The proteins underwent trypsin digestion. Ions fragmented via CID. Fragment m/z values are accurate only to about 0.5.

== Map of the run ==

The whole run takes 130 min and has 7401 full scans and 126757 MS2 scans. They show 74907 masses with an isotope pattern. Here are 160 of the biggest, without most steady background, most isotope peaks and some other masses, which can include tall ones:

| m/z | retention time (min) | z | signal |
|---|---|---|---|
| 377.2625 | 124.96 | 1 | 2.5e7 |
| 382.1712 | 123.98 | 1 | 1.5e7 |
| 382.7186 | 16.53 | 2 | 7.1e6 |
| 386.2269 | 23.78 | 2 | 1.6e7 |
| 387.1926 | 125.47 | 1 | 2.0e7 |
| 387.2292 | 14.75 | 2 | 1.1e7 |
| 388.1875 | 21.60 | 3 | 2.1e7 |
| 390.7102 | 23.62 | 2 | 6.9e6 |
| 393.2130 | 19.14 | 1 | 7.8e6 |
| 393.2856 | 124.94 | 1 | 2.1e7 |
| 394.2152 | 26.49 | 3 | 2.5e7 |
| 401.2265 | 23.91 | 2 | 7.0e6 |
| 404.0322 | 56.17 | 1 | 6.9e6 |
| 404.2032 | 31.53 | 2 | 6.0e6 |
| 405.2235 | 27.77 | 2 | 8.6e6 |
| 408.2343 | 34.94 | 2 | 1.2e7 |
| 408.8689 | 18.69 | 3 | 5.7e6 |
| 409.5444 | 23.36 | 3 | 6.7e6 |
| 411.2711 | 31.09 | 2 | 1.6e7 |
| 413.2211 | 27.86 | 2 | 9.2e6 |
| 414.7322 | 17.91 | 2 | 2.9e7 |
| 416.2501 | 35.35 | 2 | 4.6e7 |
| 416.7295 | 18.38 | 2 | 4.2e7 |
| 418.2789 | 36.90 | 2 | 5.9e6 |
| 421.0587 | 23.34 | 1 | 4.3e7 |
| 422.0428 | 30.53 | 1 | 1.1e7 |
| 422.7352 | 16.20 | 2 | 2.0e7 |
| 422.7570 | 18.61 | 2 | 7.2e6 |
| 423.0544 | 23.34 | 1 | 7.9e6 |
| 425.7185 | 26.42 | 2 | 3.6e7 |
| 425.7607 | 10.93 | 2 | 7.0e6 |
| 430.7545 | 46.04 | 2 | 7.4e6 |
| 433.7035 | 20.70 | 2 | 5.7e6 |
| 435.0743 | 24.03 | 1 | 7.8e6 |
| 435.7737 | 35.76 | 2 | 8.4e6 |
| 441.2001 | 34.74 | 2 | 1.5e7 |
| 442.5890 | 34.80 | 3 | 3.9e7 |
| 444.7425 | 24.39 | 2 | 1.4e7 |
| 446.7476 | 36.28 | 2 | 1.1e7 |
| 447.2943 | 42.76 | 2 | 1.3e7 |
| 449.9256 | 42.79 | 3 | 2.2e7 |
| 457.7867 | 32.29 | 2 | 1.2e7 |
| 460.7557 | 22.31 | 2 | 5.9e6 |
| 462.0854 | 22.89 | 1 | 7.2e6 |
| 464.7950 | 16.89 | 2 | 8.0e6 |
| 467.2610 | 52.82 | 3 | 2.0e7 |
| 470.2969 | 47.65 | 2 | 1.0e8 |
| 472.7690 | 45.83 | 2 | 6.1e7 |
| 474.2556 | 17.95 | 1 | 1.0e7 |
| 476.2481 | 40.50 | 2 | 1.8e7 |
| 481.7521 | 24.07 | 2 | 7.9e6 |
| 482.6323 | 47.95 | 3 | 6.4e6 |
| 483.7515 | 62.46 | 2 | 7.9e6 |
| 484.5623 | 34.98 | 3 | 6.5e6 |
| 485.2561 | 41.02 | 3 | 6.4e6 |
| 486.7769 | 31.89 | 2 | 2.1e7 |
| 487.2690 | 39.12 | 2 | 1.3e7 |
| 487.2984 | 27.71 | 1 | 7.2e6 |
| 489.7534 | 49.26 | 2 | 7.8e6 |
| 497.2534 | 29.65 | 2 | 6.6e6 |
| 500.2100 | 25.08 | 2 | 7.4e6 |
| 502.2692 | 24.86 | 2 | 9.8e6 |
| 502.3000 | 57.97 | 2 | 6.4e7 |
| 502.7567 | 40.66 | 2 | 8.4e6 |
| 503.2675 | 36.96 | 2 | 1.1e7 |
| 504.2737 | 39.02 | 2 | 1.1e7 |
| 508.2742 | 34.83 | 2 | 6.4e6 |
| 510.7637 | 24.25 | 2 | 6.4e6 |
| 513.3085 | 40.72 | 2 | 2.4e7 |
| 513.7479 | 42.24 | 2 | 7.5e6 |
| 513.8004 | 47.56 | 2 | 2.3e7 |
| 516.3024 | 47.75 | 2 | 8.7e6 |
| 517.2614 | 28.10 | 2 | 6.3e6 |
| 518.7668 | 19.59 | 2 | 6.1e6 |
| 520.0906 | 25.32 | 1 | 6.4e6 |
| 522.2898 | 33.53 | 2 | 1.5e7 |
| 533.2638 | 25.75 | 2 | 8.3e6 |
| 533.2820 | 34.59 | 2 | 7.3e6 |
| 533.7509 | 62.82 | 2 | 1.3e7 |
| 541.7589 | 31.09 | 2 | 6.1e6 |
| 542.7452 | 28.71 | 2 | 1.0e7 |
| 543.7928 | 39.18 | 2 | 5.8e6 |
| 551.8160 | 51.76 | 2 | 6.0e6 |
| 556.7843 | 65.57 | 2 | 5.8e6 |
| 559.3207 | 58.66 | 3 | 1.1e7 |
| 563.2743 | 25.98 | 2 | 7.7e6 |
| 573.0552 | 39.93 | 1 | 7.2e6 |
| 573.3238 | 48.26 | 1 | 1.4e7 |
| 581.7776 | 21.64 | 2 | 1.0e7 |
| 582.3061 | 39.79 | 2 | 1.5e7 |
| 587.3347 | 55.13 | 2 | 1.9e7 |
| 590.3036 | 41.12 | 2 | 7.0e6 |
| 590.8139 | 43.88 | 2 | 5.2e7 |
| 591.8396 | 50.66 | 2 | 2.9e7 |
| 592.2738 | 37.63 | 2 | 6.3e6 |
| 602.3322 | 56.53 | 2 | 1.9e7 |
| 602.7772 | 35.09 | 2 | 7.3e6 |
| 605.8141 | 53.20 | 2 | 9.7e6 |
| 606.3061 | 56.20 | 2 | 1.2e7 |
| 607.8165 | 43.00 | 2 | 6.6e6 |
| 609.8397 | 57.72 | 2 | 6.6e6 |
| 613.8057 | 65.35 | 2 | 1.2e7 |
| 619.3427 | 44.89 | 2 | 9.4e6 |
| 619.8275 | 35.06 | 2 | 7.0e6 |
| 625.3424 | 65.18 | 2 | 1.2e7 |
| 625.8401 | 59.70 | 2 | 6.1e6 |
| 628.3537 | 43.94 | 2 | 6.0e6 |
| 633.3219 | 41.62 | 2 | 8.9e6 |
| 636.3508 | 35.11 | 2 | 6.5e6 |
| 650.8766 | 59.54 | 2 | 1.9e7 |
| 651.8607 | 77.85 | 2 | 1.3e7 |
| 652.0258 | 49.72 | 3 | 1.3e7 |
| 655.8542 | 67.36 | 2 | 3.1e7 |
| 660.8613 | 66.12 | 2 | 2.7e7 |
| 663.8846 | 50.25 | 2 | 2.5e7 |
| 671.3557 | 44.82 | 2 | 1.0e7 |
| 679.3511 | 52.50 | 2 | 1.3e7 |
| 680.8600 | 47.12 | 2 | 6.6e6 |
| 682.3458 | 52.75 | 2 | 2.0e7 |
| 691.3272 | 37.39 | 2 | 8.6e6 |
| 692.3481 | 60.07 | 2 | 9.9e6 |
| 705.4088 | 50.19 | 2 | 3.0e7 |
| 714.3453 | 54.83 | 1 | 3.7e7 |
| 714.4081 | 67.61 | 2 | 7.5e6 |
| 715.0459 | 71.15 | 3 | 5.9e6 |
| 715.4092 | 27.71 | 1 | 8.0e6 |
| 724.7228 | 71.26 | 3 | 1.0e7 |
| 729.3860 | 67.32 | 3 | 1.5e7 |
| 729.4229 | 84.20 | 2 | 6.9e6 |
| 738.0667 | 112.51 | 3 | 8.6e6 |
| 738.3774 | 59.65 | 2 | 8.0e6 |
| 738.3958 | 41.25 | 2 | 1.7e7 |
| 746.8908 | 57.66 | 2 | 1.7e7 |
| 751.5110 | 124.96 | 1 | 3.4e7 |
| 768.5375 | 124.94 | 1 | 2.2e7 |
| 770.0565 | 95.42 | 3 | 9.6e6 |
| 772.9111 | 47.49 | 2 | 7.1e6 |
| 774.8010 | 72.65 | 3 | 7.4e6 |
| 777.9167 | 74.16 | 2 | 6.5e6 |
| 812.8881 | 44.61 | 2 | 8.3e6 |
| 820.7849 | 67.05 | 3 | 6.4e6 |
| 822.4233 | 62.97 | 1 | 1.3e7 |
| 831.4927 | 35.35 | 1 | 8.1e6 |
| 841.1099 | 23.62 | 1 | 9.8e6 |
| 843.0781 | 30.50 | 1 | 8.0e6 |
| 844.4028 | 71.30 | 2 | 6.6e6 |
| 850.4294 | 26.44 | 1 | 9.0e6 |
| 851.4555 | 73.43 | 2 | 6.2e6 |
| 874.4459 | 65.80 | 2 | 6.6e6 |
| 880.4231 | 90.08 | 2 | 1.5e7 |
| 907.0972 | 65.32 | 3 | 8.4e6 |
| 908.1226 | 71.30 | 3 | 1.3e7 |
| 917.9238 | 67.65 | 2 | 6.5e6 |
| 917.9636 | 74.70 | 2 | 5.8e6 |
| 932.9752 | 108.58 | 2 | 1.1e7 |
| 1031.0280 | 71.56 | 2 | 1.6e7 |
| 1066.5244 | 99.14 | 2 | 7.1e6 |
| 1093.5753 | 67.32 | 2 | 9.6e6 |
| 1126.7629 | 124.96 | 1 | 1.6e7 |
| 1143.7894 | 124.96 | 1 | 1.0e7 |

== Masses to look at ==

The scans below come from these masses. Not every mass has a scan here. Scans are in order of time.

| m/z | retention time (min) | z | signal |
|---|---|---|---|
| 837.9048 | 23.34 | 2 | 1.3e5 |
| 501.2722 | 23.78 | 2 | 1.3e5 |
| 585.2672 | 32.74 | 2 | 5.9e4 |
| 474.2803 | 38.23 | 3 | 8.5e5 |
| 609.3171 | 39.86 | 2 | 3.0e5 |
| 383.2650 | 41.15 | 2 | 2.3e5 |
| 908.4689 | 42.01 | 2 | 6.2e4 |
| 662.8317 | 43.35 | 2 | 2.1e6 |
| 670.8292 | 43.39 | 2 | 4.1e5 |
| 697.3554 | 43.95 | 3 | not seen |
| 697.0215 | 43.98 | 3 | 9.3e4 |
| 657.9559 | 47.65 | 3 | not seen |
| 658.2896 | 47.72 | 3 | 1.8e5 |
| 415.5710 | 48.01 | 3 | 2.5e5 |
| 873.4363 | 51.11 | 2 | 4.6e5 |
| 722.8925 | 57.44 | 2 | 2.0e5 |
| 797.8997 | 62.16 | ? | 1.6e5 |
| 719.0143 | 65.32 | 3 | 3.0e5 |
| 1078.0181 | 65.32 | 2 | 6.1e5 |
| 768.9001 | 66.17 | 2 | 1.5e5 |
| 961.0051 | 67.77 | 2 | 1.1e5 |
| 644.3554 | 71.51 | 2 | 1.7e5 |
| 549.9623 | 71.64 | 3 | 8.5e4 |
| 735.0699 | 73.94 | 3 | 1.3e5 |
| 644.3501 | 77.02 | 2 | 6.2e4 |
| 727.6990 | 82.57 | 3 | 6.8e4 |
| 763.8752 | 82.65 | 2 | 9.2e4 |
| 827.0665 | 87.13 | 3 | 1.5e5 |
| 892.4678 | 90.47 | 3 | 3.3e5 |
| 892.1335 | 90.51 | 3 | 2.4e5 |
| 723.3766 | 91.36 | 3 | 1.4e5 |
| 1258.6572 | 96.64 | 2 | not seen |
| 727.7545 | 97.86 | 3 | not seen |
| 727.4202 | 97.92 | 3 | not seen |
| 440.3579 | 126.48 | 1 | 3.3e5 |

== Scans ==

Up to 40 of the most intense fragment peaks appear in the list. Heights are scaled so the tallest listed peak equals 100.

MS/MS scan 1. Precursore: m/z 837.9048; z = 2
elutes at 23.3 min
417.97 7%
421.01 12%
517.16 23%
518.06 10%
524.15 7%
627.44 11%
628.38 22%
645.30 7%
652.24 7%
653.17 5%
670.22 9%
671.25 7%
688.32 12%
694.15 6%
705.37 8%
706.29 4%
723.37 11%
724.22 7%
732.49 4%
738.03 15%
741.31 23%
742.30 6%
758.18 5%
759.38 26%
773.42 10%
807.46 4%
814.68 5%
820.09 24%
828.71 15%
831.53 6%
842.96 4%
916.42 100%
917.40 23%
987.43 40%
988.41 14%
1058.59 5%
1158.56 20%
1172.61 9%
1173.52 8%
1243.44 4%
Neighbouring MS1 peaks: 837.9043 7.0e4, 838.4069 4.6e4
Suggested sequence: SISSGAGGAAPSSQPASSR
Conf.: 99%
Assigned peaks:
ion	m/z
y9	916.42
y10	987.43
b10	759.38
b10-H2O	741.31
y5	517.16
y9 isotope	917.40
y6-NH3	628.38
b14	1158.56
precursor-H2O^2+	828.71
y17^2+	738.03
y10 isotope	988.41
b9	688.32
y5 isotope	518.06
b9-H2O	670.22
y13	1172.61
y13 isotope	1173.52
y6	645.30
b10-H2O isotope	742.30
y11	1058.59
y14	1243.44
y7	732.49

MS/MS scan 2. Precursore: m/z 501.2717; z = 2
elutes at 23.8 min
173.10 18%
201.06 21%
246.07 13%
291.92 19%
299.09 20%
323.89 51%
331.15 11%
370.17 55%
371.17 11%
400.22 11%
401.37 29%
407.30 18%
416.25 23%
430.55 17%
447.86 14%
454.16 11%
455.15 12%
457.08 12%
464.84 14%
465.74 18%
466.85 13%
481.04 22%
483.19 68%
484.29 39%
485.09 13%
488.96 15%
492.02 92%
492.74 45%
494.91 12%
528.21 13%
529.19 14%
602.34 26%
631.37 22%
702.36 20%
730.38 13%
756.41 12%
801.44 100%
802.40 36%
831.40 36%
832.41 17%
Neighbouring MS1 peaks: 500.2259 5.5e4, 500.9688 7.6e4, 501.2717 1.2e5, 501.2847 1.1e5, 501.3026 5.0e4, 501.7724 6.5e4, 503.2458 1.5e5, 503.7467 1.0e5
Suggested sequence: AVEASNALAR
Conf.: 99%
Assigned peaks:
ion	m/z
precursor-H2O^2+	492.02
y8	831.40
y8^2+	416.25
y6	631.37
y7	702.36
y9^2+	465.74
y8 isotope	832.41
y2	246.07
b8	756.41

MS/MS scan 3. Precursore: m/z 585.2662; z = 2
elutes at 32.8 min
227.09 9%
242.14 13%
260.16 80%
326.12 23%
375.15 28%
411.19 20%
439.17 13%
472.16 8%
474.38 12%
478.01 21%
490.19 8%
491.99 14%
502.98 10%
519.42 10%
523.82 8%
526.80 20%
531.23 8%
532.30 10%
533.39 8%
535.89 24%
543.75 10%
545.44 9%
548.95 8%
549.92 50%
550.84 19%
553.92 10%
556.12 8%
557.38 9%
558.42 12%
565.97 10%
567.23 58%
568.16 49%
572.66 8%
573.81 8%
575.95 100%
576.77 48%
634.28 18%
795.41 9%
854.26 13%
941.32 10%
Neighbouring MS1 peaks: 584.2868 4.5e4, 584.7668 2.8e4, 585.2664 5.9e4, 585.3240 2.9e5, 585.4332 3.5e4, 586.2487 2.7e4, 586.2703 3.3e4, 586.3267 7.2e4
Suggested sequence: ADEGYC[Carbamidomethyl]VTVR
Conf.: 70%
Also possible: ADEGYC[Carbamidomethyl]LSVR (prob. 20%)
More than one sequence is compatible with the scan.
Assigned peaks, taking the likeliest candidate:
ion	m/z
precursor-H2O^2+	575.95
y9^2+	549.92
y3	375.15
y5	634.28
y7	854.26
y4	474.38
b7	795.41

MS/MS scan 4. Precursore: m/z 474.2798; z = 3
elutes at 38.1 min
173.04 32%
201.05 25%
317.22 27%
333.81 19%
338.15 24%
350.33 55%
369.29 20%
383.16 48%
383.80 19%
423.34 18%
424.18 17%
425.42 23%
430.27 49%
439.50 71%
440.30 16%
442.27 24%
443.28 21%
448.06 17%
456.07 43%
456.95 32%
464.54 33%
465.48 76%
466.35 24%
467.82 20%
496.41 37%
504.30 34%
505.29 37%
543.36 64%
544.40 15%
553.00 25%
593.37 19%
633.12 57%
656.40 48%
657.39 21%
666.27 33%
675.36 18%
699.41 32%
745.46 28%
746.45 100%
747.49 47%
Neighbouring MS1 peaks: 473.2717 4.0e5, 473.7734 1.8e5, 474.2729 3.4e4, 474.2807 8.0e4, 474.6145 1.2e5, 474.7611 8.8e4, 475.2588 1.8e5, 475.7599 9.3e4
Suggested sequence: GVDKEHVLLLAAR
Conf.: 99%
Assigned peaks:
ion	m/z
y5	543.36
y11^2+	633.12
y4	430.27
b7^2+	383.16
y6	656.40
b9^2+	496.41
b6	666.27
y3	317.22
b10^2+	553.00
y6 isotope	657.39
b6^2+	333.81
y5 isotope	544.40

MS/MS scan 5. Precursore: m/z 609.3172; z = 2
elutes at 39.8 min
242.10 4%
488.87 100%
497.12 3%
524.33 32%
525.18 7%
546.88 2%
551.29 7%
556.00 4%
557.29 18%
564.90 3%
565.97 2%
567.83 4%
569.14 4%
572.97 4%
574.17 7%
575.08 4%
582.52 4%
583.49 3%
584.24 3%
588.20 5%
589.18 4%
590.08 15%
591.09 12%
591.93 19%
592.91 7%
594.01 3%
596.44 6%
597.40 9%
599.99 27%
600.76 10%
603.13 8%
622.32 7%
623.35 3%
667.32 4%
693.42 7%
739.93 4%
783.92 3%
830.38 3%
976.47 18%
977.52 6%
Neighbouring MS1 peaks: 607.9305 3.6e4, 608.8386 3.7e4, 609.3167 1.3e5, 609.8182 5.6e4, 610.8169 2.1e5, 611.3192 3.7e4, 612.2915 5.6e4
Suggested sequence: GIAPDAAAYNVR
Conf.: 99%
Assigned peaks:
ion	m/z
y9^2+	488.87
y10^2+	524.33
precursor-H2O^2+	599.99
y9	976.47
y6	693.42
y4	551.29
y5	622.32
y9 isotope	977.52
b7	596.44
b8	667.32
b3	242.10
y5 isotope	623.35
b9	830.38

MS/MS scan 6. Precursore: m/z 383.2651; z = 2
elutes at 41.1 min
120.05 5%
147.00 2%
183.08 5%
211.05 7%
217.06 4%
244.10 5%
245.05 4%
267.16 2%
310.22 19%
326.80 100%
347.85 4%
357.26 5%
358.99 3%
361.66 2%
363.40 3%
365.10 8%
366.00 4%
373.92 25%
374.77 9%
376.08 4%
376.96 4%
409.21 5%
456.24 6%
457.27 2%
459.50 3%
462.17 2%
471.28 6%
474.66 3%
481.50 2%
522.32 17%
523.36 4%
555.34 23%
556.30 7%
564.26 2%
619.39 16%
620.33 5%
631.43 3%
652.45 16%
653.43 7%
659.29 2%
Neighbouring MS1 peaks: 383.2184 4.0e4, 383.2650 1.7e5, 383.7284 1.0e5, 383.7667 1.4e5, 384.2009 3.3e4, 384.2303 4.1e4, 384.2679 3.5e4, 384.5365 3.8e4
Suggested sequence: LPVVIPK
Conf.: 90%
Assigned peaks:
ion	m/z
y6^2+	326.80
y5	555.34
b3	310.22
b5	522.32
y6	652.45
b6	619.39
b2	211.05
y5 isotope	556.30
y6 isotope	653.43
y4	456.24
a2	183.08
b4	409.21
y3	357.26
b6 isotope	620.33
y2	244.10
b5 isotope	523.36
y1	147.00
y4 isotope	457.27

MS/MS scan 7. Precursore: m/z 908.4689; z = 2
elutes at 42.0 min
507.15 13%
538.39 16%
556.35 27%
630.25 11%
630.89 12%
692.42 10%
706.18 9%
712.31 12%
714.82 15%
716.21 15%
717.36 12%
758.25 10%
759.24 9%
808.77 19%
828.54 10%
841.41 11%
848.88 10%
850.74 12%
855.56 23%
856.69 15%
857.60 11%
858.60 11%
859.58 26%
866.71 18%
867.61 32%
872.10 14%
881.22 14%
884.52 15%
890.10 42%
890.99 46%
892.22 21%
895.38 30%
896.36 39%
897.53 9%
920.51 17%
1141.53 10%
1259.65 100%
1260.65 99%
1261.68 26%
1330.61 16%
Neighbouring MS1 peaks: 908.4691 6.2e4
Suggested sequence: AIATQAPPAVPQYSSGEK at M+1
Conf.: 90%
Assigned peaks:
ion	m/z
y12	1259.65
y12 isotope	1260.65
y8	895.38
b6	556.35
b10	920.51
y13	1330.61
y5	507.15
y12^2+	630.25

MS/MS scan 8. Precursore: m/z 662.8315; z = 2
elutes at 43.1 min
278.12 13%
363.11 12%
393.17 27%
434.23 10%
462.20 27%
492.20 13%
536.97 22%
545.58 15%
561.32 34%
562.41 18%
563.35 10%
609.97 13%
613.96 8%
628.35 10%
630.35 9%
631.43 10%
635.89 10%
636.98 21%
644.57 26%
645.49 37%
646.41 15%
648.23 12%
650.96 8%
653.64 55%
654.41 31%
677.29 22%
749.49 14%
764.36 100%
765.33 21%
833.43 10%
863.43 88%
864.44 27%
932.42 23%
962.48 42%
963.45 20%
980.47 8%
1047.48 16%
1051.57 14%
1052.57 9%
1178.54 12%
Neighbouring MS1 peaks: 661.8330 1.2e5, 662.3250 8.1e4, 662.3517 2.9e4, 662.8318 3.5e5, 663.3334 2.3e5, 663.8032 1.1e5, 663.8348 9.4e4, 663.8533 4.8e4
Suggested sequence: FSQVVSNAVDMK
Conf.: 99%
Assigned peaks:
ion	m/z
y7	764.36
y8	863.43
precursor-H2O^2+	653.64
y9	962.48
b5	561.32
y8 isotope	864.44
y3	393.17
b4	462.20
b9	932.42
y6	677.29
y7 isotope	765.33
y9 isotope	963.45
b10	1047.48
y2	278.12
y4	492.20
b6	648.23
b3	363.11
b11	1178.54
a4	434.23
b8	833.43
b6-H2O	630.35

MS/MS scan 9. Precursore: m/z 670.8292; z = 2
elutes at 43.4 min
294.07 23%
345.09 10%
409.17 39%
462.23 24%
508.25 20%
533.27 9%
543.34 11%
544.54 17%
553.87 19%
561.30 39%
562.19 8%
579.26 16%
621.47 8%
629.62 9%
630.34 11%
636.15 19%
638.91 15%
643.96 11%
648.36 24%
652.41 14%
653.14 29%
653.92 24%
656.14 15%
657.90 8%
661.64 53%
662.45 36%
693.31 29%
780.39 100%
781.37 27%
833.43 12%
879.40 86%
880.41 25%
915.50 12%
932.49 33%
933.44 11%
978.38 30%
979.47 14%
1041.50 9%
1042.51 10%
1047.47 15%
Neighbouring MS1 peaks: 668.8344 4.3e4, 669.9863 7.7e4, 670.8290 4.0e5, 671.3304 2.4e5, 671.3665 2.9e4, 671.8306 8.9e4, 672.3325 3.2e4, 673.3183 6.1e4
Compared with scan 8, the neutral mass is about 16.00 Da heavier. The peaks in common include that scan's b4, b5, b6, b8, b9 and b10. Moved by the same mass: that scan's y2 to 294.07, y3 to 409.17, y4 to 508.25, y6 to 693.31, y7 to 780.39.
Suggested sequence: FSQVVSNAVDM[Oxidation]K
Conf.: 99%
Assigned peaks:
ion	m/z
y7	780.39
y8	879.40
precursor-H2O^2+	661.64
y3	409.17
b5	561.30
b9	932.49
y9	978.38
y6	693.31
y7 isotope	781.37
y8 isotope	880.41
b6	648.36
b4	462.23
y2	294.07
y4	508.25
y10^2+	553.87
y5	579.26
b10	1047.47
y9 isotope	979.47
b9-NH3	915.50
b8	833.43
b5-H2O	543.34
b6-H2O	630.34
b9 isotope	933.44
b3-H2O	345.09
a5	533.27
b5 isotope	562.19

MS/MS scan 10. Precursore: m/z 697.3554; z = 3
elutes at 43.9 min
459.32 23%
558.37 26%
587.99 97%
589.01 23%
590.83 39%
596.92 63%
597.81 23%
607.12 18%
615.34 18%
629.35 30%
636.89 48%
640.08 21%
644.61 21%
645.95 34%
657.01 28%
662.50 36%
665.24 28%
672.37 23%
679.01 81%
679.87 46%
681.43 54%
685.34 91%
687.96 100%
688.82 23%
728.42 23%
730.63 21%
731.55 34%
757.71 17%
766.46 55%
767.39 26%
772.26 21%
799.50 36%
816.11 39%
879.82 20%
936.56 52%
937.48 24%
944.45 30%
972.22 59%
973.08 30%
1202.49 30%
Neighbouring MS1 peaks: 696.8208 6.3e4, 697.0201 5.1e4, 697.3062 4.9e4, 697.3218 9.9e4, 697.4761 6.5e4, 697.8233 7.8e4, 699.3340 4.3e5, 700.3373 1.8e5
Suggested sequence: RGSSAAEDEQSTAAVAVQLAK at M+1
Conf.: 90%
Assigned peaks:
ion	m/z
b20^2+	972.22
b16^2+	766.46
b14^2+	681.43
b19^2+	936.56
b13-H2O^2+	636.89
y16^2+ or b17^2+	816.11
y8	799.50
b13^2+	645.95
y6	629.35
y5	558.37
y7	728.42
y4 or b5	459.32
b14-H2O^2+	672.37
b18^2+	879.82

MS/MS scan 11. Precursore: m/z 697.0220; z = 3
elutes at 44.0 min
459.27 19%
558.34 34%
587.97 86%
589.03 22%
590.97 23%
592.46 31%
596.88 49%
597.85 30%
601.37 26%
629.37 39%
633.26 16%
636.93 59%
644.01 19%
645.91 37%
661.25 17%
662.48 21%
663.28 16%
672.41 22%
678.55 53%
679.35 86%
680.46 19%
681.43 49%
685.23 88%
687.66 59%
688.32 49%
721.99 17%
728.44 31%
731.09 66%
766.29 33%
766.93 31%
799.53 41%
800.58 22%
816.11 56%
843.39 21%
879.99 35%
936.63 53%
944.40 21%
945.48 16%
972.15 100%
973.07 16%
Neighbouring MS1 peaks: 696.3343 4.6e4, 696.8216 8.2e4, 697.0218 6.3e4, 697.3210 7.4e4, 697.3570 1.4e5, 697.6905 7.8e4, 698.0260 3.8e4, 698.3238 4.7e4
Suggested sequence: RGSSAAEDEQSTAAVAVQLAK
Conf.: 90%
Assigned peaks:
ion	m/z
b20^2+	972.15
b15^2+	731.09
y16^2+ or b17^2+	816.11
b19^2+	936.63
b14^2+	681.43
y8	799.53
y6	629.37
b13^2+	645.91
b18^2+	879.99
y5	558.34
b16^2+	766.29
y7	728.44
b12-H2O^2+	601.37
b14-H2O^2+	672.41
y8 isotope	800.58
y4 or b5	459.27
b15-H2O^2+	721.99

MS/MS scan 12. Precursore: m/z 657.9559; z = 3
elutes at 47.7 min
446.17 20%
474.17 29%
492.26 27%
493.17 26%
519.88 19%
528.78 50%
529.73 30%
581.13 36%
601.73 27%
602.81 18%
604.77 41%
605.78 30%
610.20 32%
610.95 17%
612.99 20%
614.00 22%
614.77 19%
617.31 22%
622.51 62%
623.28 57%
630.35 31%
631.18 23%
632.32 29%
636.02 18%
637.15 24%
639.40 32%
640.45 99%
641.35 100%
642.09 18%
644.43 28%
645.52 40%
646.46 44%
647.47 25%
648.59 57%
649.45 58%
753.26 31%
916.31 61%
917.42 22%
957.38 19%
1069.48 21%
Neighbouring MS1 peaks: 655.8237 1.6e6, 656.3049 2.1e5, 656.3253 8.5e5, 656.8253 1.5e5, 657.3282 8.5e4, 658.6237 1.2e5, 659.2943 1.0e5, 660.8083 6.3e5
Suggested sequence: EGHPVC[Carbamidomethyl]YNVYSEFQDK
Conf.: 65%
Also possible: another sequence or form (prob. 35%)
Assigned peaks:
ion	m/z
y7	916.31
b9^2+	528.78
b10^2+	610.20
y6	753.26
a5	492.26
y7 isotope	917.42
b9-H2O^2+	519.88
b8	957.38

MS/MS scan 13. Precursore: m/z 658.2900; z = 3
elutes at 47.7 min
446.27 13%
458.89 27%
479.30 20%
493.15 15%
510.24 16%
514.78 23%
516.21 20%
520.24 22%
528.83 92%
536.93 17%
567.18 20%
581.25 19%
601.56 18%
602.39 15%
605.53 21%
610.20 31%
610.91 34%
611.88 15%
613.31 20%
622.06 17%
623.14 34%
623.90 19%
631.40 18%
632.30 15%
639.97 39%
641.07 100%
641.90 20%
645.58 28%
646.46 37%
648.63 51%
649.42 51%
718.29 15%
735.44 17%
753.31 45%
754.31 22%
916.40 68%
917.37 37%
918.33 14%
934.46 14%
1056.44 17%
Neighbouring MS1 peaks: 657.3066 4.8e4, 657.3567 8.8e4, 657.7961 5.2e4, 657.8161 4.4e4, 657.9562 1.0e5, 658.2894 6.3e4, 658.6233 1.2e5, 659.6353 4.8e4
Suggested sequence: EGHPVC[Carbamidomethyl]YNVYSEFQDK at M+1
Conf.: 90%
Assigned peaks:
ion	m/z
b9^2+	528.83
y7	916.40
y6	753.31
y7 isotope	917.37
b10^2+	610.20
y7^2+	458.89
y6 isotope	754.31
b8^2+	479.30
b9	1056.44

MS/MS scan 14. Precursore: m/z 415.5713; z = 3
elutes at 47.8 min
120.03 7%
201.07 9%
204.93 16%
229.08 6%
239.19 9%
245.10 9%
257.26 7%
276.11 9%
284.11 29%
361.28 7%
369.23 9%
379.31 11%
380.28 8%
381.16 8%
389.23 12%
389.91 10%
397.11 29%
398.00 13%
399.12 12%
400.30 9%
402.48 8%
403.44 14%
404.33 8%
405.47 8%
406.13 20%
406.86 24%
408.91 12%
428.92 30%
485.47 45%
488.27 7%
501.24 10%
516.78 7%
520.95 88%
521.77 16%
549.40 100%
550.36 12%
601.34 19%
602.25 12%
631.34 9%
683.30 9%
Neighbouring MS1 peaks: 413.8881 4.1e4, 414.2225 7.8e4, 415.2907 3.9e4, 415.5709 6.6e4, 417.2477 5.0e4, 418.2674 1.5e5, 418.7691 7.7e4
Suggested sequence: FGALVDELKPR
Conf.: 99%
Assigned peaks:
ion	m/z
y10^2+	549.40
y9^2+	520.95
y8^2+	485.47
y7^2+	428.92
b2	204.93
b4	389.23
y6^2+	379.31
b3	276.11
y4^2+	257.26
b5	488.27

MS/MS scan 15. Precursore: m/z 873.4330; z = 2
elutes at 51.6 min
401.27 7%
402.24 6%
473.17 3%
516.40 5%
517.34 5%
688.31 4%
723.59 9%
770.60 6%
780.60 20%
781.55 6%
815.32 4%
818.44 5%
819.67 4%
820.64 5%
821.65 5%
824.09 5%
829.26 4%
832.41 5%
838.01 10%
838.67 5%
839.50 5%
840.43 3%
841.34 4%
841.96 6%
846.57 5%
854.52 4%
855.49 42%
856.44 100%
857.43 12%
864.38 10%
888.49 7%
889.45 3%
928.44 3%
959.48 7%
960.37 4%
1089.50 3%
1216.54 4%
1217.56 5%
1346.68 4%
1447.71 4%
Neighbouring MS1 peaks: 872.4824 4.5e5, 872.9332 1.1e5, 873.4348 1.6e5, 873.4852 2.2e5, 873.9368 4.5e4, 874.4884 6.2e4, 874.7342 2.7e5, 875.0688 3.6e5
Suggested sequence: ANLTEQEAAEEDLALK at M+1
Conf.: 90%
Assigned peaks:
ion	m/z
y14^2+	780.60
y13^2+	723.59
y9	959.48
y8	888.49
b8-H2O	839.50
y9 isotope	960.37
y11	1216.54
y6	688.31
y8 isotope	889.45
b9	928.44

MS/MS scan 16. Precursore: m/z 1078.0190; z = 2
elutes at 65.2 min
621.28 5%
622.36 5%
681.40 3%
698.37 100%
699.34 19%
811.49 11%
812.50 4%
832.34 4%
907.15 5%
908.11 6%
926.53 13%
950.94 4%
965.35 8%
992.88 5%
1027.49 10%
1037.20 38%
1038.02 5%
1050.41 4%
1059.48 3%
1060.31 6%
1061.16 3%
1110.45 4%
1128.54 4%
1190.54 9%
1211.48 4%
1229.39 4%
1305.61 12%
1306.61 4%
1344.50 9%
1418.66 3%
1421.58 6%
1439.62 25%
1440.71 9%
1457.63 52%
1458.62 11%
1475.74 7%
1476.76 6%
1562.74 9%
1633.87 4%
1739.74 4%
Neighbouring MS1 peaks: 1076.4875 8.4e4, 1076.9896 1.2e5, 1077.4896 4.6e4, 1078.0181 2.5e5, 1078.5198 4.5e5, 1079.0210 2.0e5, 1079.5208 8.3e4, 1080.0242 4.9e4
Suggested sequence: SESFAASGLDYTDIPNAQIR
Conf.: 99%
Assigned peaks:
ion	m/z
y6	698.37
b14	1457.63
b14-H2O	1439.62
y6 isotope	699.34
y8	926.53
y11	1305.61
y7	811.49
b14 isotope	1458.62
y9	1027.49
b14-H2O isotope	1440.71
b13	1344.50
y14	1562.74
y10	1190.54
b10	965.35
y13	1475.74
y13 isotope	1476.76
y11 isotope	1306.61
b12-H2O	1211.48
b12	1229.39
b9-H2O	832.34
y7 isotope	812.50
y15	1633.87
b11	1128.54
b11-H2O	1110.45
b17	1739.74
y12	1418.66
y6-NH3	681.40

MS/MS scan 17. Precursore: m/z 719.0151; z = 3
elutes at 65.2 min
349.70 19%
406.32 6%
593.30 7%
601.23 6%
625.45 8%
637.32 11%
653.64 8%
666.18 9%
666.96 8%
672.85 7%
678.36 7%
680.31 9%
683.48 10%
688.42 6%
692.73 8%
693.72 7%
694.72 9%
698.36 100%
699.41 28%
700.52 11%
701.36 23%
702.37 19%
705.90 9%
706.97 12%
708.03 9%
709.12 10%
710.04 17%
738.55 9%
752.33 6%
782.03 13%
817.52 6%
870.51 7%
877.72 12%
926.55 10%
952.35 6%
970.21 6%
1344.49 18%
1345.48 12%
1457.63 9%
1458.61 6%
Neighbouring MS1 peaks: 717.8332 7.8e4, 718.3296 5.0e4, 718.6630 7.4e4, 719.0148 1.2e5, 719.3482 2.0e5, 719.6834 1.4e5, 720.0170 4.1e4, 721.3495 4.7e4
Same neutral mass as scan 16, at another charge and at about the same time. The peaks in common include scan 16's b13, b14 and y6.
Suggested sequence: SESFAASGLDYTDIPNAQIR
Conf.: 99%
Assigned peaks:
ion	m/z
y6	698.36
y6 isotope	699.41
y12-NH3^2+ or y12-H2O^2+	701.36
y6^2+	349.70
b13	1344.49
y12^2+	710.04
y14^2+	782.03
b13 isotope	1345.48
y8 or y17^2+	926.55
y13^2+	738.55
b14	1457.63
b7	680.31
y11^2+	653.64
b6	593.30
b17^2+	870.51
b13^2+	672.85
y7^2+	406.32
y18^2+	970.21
y15^2+	817.52
y5	601.23
b14 isotope	1458.61

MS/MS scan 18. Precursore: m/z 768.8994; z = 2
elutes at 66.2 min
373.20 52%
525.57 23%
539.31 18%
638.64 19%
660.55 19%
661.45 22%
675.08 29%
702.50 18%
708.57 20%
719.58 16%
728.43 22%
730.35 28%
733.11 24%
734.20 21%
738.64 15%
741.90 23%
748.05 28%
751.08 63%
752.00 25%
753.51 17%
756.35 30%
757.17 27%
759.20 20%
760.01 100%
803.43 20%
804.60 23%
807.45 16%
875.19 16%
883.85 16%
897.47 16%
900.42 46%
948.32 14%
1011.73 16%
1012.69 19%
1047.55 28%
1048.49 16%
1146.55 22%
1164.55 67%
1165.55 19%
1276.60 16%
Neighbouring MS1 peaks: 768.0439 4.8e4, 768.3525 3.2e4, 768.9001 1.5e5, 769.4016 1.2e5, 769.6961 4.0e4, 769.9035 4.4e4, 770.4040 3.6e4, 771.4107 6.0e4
Suggested sequence: LFTQFGIDEIPEK
Conf.: 90%
Assigned peaks:
ion	m/z
precursor-H2O^2+	760.01
b10	1164.55
y3	373.20
y8	900.42
y9	1047.55
y6	730.35
b10-H2O	1146.55
b10 isotope	1165.55
b7	807.45
y9 isotope	1048.49
y11	1276.60

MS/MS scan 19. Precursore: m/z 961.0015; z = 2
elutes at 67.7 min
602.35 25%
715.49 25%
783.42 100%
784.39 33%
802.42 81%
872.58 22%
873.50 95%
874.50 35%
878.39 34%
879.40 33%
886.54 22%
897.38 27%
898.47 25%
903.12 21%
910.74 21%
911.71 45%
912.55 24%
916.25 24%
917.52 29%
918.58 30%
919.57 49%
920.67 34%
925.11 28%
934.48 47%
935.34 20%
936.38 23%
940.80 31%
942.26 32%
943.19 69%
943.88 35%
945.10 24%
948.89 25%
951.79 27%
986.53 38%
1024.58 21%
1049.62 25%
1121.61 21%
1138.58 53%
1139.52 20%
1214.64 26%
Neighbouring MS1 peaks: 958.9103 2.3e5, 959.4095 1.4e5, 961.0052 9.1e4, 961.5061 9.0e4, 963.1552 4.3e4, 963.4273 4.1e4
Suggested sequence: LSYTNQDLIASLNLNNK
Conf.: 90%
Assigned peaks:
ion	m/z
y8	873.50
y7	802.42
y9	986.53
y8 isotope	874.50
precursor-H2O^2+	951.79
y11	1214.64
y6	715.49
y5	602.35

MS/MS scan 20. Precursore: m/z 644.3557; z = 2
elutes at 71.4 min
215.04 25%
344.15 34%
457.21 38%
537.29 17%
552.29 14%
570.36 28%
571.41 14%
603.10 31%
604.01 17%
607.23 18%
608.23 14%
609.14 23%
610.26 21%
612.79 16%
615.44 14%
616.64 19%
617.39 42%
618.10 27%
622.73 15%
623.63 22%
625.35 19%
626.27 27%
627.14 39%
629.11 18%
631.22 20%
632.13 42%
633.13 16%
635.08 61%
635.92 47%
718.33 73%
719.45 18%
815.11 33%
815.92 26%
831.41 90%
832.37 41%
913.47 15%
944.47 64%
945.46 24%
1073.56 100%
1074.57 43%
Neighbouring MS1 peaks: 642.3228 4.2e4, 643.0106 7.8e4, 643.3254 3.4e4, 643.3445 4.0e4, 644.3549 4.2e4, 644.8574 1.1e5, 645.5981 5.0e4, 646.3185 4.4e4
Suggested sequence: TLEILDDLVEK
Conf.: 99%
Assigned peaks:
ion	m/z
y9	1073.56
y7	831.41
y6	718.33
y8	944.47
precursor-H2O^2+	635.08
y9 isotope	1074.57
y7 isotope	832.37
b4	457.21
b3	344.15
b5	570.36
b2	215.04
y8 isotope	945.46
y6 isotope	719.45
y9^2+	537.29
b8	913.47
b5-H2O	552.29
b5 isotope	571.41

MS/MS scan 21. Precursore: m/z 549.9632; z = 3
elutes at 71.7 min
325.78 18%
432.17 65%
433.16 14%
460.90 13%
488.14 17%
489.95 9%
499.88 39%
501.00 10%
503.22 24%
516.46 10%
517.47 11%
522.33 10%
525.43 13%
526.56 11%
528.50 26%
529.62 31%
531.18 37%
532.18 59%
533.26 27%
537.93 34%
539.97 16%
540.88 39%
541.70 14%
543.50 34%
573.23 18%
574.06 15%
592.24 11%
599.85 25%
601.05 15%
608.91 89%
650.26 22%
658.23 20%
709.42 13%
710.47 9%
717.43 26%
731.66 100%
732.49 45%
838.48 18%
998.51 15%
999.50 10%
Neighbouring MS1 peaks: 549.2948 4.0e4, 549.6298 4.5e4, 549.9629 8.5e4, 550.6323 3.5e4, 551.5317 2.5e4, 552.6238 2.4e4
Suggested sequence: TIETFPPIVFAGEAR
Conf.: 90%
Assigned peaks:
ion	m/z
b11^2+	608.91
y4	432.17
b9^2+	499.88
y13^2+	717.43
b11-H2O^2+	599.85
y5	503.22
y6	650.26
b10^2+	573.23
y6^2+	325.78
b9	998.51
y4 isotope	433.16
b5	592.24
b9 isotope	999.50

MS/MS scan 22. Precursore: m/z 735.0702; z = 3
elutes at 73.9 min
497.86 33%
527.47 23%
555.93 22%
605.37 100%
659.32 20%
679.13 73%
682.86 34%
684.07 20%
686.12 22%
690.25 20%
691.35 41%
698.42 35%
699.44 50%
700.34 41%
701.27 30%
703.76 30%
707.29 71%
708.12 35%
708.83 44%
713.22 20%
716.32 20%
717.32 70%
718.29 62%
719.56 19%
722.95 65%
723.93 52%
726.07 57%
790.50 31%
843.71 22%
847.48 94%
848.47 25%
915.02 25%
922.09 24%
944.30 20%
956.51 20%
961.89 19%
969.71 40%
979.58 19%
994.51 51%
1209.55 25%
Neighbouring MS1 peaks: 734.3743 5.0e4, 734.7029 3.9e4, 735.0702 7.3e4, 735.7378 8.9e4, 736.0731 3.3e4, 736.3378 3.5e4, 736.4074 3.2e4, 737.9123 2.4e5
Suggested sequence: ILESQLQQIGVFGVNDTITK
Conf.: 90%
Assigned peaks:
ion	m/z
b11^2+	605.37
y8	847.48
b12^2+	679.13
b13^2+	707.29
y9	994.51
y6	691.35
b18-H2O^2+	969.71
b13-H2O^2+	698.42
y9^2+	497.86
y7	790.50
y8 isotope	848.47
b11	1209.55
b17^2+	922.09
b9^2+	527.47
b10^2+	555.93

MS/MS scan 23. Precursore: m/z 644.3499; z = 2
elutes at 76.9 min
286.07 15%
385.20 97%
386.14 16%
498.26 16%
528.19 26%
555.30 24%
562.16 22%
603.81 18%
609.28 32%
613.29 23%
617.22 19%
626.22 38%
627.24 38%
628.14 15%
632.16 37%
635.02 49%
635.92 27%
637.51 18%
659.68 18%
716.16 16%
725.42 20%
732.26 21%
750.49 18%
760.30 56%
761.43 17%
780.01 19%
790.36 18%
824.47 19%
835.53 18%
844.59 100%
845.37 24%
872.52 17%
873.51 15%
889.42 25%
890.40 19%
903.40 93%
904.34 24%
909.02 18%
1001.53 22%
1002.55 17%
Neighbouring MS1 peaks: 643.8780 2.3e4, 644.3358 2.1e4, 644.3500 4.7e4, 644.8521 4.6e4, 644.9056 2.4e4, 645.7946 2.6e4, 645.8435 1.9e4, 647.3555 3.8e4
Suggested sequence: GLDLEFDIPLR
Conf.: 99%
Assigned peaks:
ion	m/z
y3	385.20
b8	903.40
y6	760.30
precursor-H2O^2+	635.02
b5	528.19
y7	889.42
b8 isotope	904.34
y5	613.29
b7	790.36
y6 isotope	761.43
y8	1002.55
y3 isotope	386.14
y4	498.26
b3	286.07

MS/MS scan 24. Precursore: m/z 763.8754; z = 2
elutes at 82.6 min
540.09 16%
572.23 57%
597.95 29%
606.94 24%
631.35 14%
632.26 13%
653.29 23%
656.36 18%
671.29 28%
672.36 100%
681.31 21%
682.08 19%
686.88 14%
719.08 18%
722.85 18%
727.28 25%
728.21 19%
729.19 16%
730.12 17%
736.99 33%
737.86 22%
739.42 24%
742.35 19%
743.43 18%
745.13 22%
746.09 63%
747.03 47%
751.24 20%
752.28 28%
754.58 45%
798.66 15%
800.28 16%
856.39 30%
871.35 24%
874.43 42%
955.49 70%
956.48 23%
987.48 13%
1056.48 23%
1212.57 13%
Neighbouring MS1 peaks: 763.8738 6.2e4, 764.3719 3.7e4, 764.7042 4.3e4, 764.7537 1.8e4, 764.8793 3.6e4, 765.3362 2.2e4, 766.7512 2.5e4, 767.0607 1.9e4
Suggested sequence: QVVTEVAEVTSSMF
Conf.: 90%
Assigned peaks:
ion	m/z
b9	955.49
y5	572.23
precursor-H2O^2+	754.58
b8	856.39
y6	671.29
b7	727.28
y8	871.35
y6-H2O	653.29
b9 isotope	956.48
b10	1056.48
b6	656.36
y7	800.28
b12-H2O	1212.57

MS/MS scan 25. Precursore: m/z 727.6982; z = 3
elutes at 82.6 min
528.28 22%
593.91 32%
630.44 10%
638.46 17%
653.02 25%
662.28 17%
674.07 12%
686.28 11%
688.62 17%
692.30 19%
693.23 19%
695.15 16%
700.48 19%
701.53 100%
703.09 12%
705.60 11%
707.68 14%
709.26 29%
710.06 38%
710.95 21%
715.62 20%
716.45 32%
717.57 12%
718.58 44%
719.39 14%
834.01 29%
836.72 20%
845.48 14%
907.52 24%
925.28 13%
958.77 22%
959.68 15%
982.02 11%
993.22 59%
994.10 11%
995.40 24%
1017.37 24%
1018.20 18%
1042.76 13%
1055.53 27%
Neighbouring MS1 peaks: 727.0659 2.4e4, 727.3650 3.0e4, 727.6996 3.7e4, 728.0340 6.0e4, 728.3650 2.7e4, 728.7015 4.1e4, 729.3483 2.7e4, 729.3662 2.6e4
Suggested sequence: PVGNFFAFDMPLLYVHGEK
Conf.: 99%
Assigned peaks:
ion	m/z
y17^2+	993.22
y10^2+	593.91
y14^2+	834.01
y9	1055.53
b9	995.40
y15^2+	907.52
y9^2+	528.28
b6	662.28
y7	845.48
y18^2+	1042.76
b16^2+	925.28

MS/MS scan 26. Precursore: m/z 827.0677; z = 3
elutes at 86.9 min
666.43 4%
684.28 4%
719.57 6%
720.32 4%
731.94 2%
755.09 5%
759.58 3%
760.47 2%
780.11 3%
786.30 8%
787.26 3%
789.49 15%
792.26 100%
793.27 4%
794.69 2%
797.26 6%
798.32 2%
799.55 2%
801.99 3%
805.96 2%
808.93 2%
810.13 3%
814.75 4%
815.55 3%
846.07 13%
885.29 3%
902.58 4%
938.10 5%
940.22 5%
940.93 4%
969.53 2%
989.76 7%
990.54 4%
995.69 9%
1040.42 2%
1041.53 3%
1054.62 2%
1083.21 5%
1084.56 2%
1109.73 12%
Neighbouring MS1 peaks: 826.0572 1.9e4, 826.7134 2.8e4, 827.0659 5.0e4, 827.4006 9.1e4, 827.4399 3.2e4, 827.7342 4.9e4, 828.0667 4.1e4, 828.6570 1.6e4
Suggested sequence: not identified

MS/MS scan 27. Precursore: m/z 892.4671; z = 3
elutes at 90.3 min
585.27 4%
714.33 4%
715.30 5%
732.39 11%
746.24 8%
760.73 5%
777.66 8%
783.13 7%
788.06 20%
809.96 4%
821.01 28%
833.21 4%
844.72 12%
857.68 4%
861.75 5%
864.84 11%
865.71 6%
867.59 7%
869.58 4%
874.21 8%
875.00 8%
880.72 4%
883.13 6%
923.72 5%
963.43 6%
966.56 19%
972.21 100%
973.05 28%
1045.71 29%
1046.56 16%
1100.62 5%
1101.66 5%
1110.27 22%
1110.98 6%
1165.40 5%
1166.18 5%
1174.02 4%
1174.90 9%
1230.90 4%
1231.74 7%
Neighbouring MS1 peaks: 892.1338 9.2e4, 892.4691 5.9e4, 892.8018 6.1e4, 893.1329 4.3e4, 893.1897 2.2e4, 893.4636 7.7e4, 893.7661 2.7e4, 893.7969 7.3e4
Suggested sequence: TLLQEFPSALGPDTVDAYLFHLAR at M+1
Conf.: 90%
Assigned peaks:
ion	m/z
y18^2+	972.21
y19^2+	1045.71
y22^3+	821.01
y20^2+	1110.27
y14^2+	788.06
y15^2+	844.72
b6	732.39
b10	1100.62
b6-NH3	715.30
y17^2+	923.72
b6-H2O	714.33
y21^2+	1174.02
b5	585.27
y22^2+	1230.90

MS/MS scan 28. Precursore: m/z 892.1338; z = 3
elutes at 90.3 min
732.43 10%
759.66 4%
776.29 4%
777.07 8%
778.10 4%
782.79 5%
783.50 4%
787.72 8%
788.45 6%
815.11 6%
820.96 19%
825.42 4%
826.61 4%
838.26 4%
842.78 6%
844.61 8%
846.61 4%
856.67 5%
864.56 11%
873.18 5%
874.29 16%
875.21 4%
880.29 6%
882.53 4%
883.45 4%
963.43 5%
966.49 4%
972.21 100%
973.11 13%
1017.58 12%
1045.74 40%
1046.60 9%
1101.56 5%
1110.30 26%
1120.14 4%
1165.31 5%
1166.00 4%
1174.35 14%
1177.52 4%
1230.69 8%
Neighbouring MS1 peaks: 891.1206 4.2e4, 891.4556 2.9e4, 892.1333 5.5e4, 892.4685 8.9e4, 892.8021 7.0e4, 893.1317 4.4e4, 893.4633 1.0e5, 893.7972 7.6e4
Suggested sequence: TLLQEFPSALGPDTVDAYLFHLAR
Conf.: 90%
Assigned peaks:
ion	m/z
y18^2+	972.21
y19^2+	1045.74
y20^2+	1110.30
y22^3+	820.96
y21^2+	1174.35
b6	732.43
y22^2+	1230.69
y15^2+	844.61

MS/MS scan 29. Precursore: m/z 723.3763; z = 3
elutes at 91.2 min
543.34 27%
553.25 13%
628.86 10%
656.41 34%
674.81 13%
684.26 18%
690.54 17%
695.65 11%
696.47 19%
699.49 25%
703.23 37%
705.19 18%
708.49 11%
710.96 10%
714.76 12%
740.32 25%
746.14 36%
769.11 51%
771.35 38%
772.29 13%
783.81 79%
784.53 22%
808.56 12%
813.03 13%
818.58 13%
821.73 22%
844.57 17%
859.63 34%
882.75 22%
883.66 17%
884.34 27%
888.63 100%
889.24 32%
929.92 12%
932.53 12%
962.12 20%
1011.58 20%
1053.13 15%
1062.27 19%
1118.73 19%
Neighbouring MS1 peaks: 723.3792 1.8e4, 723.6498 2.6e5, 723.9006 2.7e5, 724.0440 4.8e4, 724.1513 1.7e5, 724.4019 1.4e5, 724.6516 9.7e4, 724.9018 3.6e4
Suggested sequence: TTKPTLDLADDLLSMFTASK
Conf.: 90%
Assigned peaks:
ion	m/z
y7	771.35
y18^3+	656.41
y8	884.34
b13^2+	699.49
b7-NH3	740.32
b19^2+	1011.58
y6	684.26
b13-H2O^2+	690.54
y5	553.25
y7 isotope	772.29
b15^2+	808.56
b17^2+	932.53

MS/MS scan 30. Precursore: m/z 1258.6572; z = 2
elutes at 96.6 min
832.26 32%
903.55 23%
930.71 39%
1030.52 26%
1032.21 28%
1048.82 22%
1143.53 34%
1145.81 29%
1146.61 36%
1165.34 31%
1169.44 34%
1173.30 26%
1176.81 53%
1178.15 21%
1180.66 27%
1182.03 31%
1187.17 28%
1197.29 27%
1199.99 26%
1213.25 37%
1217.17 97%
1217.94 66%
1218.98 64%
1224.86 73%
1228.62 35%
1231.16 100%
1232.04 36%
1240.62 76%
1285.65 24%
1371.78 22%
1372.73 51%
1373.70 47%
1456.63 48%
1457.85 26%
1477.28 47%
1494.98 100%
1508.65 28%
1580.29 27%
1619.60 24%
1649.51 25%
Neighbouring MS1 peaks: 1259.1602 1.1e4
Suggested sequence: VSGLVDEIC[Carbamidomethyl]GLNLIEASSLADALR at M+1
Conf.: 75%
Also possible: another sequence or form (prob. 25%)
Assigned peaks:
ion	m/z
y13	1372.73
y13 isotope	1373.70
b11	1143.53
y8	832.26
y22^2+	1165.34
y11	1145.81
y10	1032.21
b10	1030.52
y9	903.55

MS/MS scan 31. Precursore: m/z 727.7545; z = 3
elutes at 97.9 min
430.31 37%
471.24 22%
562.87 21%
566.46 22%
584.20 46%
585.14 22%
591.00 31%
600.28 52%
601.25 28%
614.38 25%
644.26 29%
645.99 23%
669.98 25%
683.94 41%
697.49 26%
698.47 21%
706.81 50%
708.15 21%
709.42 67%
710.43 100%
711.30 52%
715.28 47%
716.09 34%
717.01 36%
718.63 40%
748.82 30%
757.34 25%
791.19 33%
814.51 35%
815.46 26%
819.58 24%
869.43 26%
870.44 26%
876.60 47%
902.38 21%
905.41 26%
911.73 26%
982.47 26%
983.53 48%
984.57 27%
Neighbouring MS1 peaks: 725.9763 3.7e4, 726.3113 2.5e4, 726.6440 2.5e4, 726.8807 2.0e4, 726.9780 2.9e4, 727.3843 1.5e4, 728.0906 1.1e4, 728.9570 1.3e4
Suggested sequence: TLAALQLMSAGPLVDVGLAALR at M+1
Conf.: 65%
Also possible: TLAALQLMSAGPLVDVGIAALR at M+1 (prob. 25%)
The sequence fits with Ile and with Leu.
Assigned peaks, taking the likeliest candidate:
ion	m/z
y6	600.28
y20^2+	983.53
b14^2+	683.94
y4	430.31
y8	814.51
b16^2+	791.19
y12^2+	591.00
b19^2+	911.73
b10-H2O	982.47
y14^2+	669.98
b17^2+	819.58

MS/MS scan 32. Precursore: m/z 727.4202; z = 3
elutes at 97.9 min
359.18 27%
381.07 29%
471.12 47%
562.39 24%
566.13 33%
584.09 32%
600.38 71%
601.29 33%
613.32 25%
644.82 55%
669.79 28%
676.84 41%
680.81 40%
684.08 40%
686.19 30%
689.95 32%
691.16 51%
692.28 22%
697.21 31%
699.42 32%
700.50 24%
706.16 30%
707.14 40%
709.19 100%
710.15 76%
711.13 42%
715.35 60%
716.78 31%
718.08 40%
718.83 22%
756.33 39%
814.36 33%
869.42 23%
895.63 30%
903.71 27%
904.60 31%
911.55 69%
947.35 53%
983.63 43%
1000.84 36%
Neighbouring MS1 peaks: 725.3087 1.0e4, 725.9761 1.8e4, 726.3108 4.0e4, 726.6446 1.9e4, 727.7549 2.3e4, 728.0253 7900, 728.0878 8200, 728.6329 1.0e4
Suggested sequence: TLAALQLMSAGPLVDVGIAALR
Conf.: 45%
Also possible: TLAALQLMSAGPLVDVGLAALR (prob. 45%)
The sequence fits with Ile and with Leu.
Assigned peaks, taking the likeliest candidate:
ion	m/z
y6	600.38
b19^2+	911.55
b20^2+	947.35
y20^2+	983.63
b14^2+	684.08
y6 isotope	601.29
y8	814.36
y7	699.42
y9-H2O	895.63
y14^2+	669.79
y3	359.18
y18-H2O^2+	903.71
y11^2+	562.39

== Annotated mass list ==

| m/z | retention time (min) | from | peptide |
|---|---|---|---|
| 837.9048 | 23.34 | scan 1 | SISSGAGGAAPSSQPASSR |
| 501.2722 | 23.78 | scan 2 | AVEASNALAR |
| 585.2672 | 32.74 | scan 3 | ADEGYC[Carbamidomethyl]VTVR (uncertain) |
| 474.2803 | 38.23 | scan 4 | GVDKEHVLLLAAR |
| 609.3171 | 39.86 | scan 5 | GIAPDAAAYNVR |
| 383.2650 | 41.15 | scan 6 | LPVVIPK |
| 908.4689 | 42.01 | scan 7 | AIATQAPPAVPQYSSGEK at M+1 |
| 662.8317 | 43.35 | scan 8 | FSQVVSNAVDMK |
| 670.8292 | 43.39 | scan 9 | FSQVVSNAVDM[Oxidation]K |
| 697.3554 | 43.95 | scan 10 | RGSSAAEDEQSTAAVAVQLAK at M+1 |
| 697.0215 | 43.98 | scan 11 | RGSSAAEDEQSTAAVAVQLAK |
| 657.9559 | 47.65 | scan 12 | EGHPVC[Carbamidomethyl]YNVYSEFQDK (uncertain) |
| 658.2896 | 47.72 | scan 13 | EGHPVC[Carbamidomethyl]YNVYSEFQDK at M+1 |
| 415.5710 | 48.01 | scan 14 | FGALVDELKPR |
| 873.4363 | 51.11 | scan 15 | ANLTEQEAAEEDLALK at M+1 |
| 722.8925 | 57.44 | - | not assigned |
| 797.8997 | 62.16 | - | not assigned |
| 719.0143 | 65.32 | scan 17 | SESFAASGLDYTDIPNAQIR |
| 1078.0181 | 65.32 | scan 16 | SESFAASGLDYTDIPNAQIR |
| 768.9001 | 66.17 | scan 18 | LFTQFGIDEIPEK |
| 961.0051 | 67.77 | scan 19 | LSYTNQDLIASLNLNNK |
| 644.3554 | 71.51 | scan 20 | TLEILDDLVEK |
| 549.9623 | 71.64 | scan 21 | TIETFPPIVFAGEAR |
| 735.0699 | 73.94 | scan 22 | ILESQLQQIGVFGVNDTITK |
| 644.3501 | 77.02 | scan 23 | GLDLEFDIPLR |
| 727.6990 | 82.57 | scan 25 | PVGNFFAFDMPLLYVHGEK |
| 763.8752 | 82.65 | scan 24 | QVVTEVAEVTSSMF |
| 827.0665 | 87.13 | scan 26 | not assigned |
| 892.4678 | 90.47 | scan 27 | TLLQEFPSALGPDTVDAYLFHLAR at M+1 |
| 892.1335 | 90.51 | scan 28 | TLLQEFPSALGPDTVDAYLFHLAR |
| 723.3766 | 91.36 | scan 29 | TTKPTLDLADDLLSMFTASK |
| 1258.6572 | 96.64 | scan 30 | VSGLVDEIC[Carbamidomethyl]GLNLIEASSLADALR at M+1 (uncertain) |
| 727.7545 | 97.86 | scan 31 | TLAALQLMSAGPLVDVGLAALR at M+1 (I or L uncertain) |
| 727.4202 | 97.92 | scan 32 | TLAALQLMSAGPLVDVGIAALR (I or L uncertain) |
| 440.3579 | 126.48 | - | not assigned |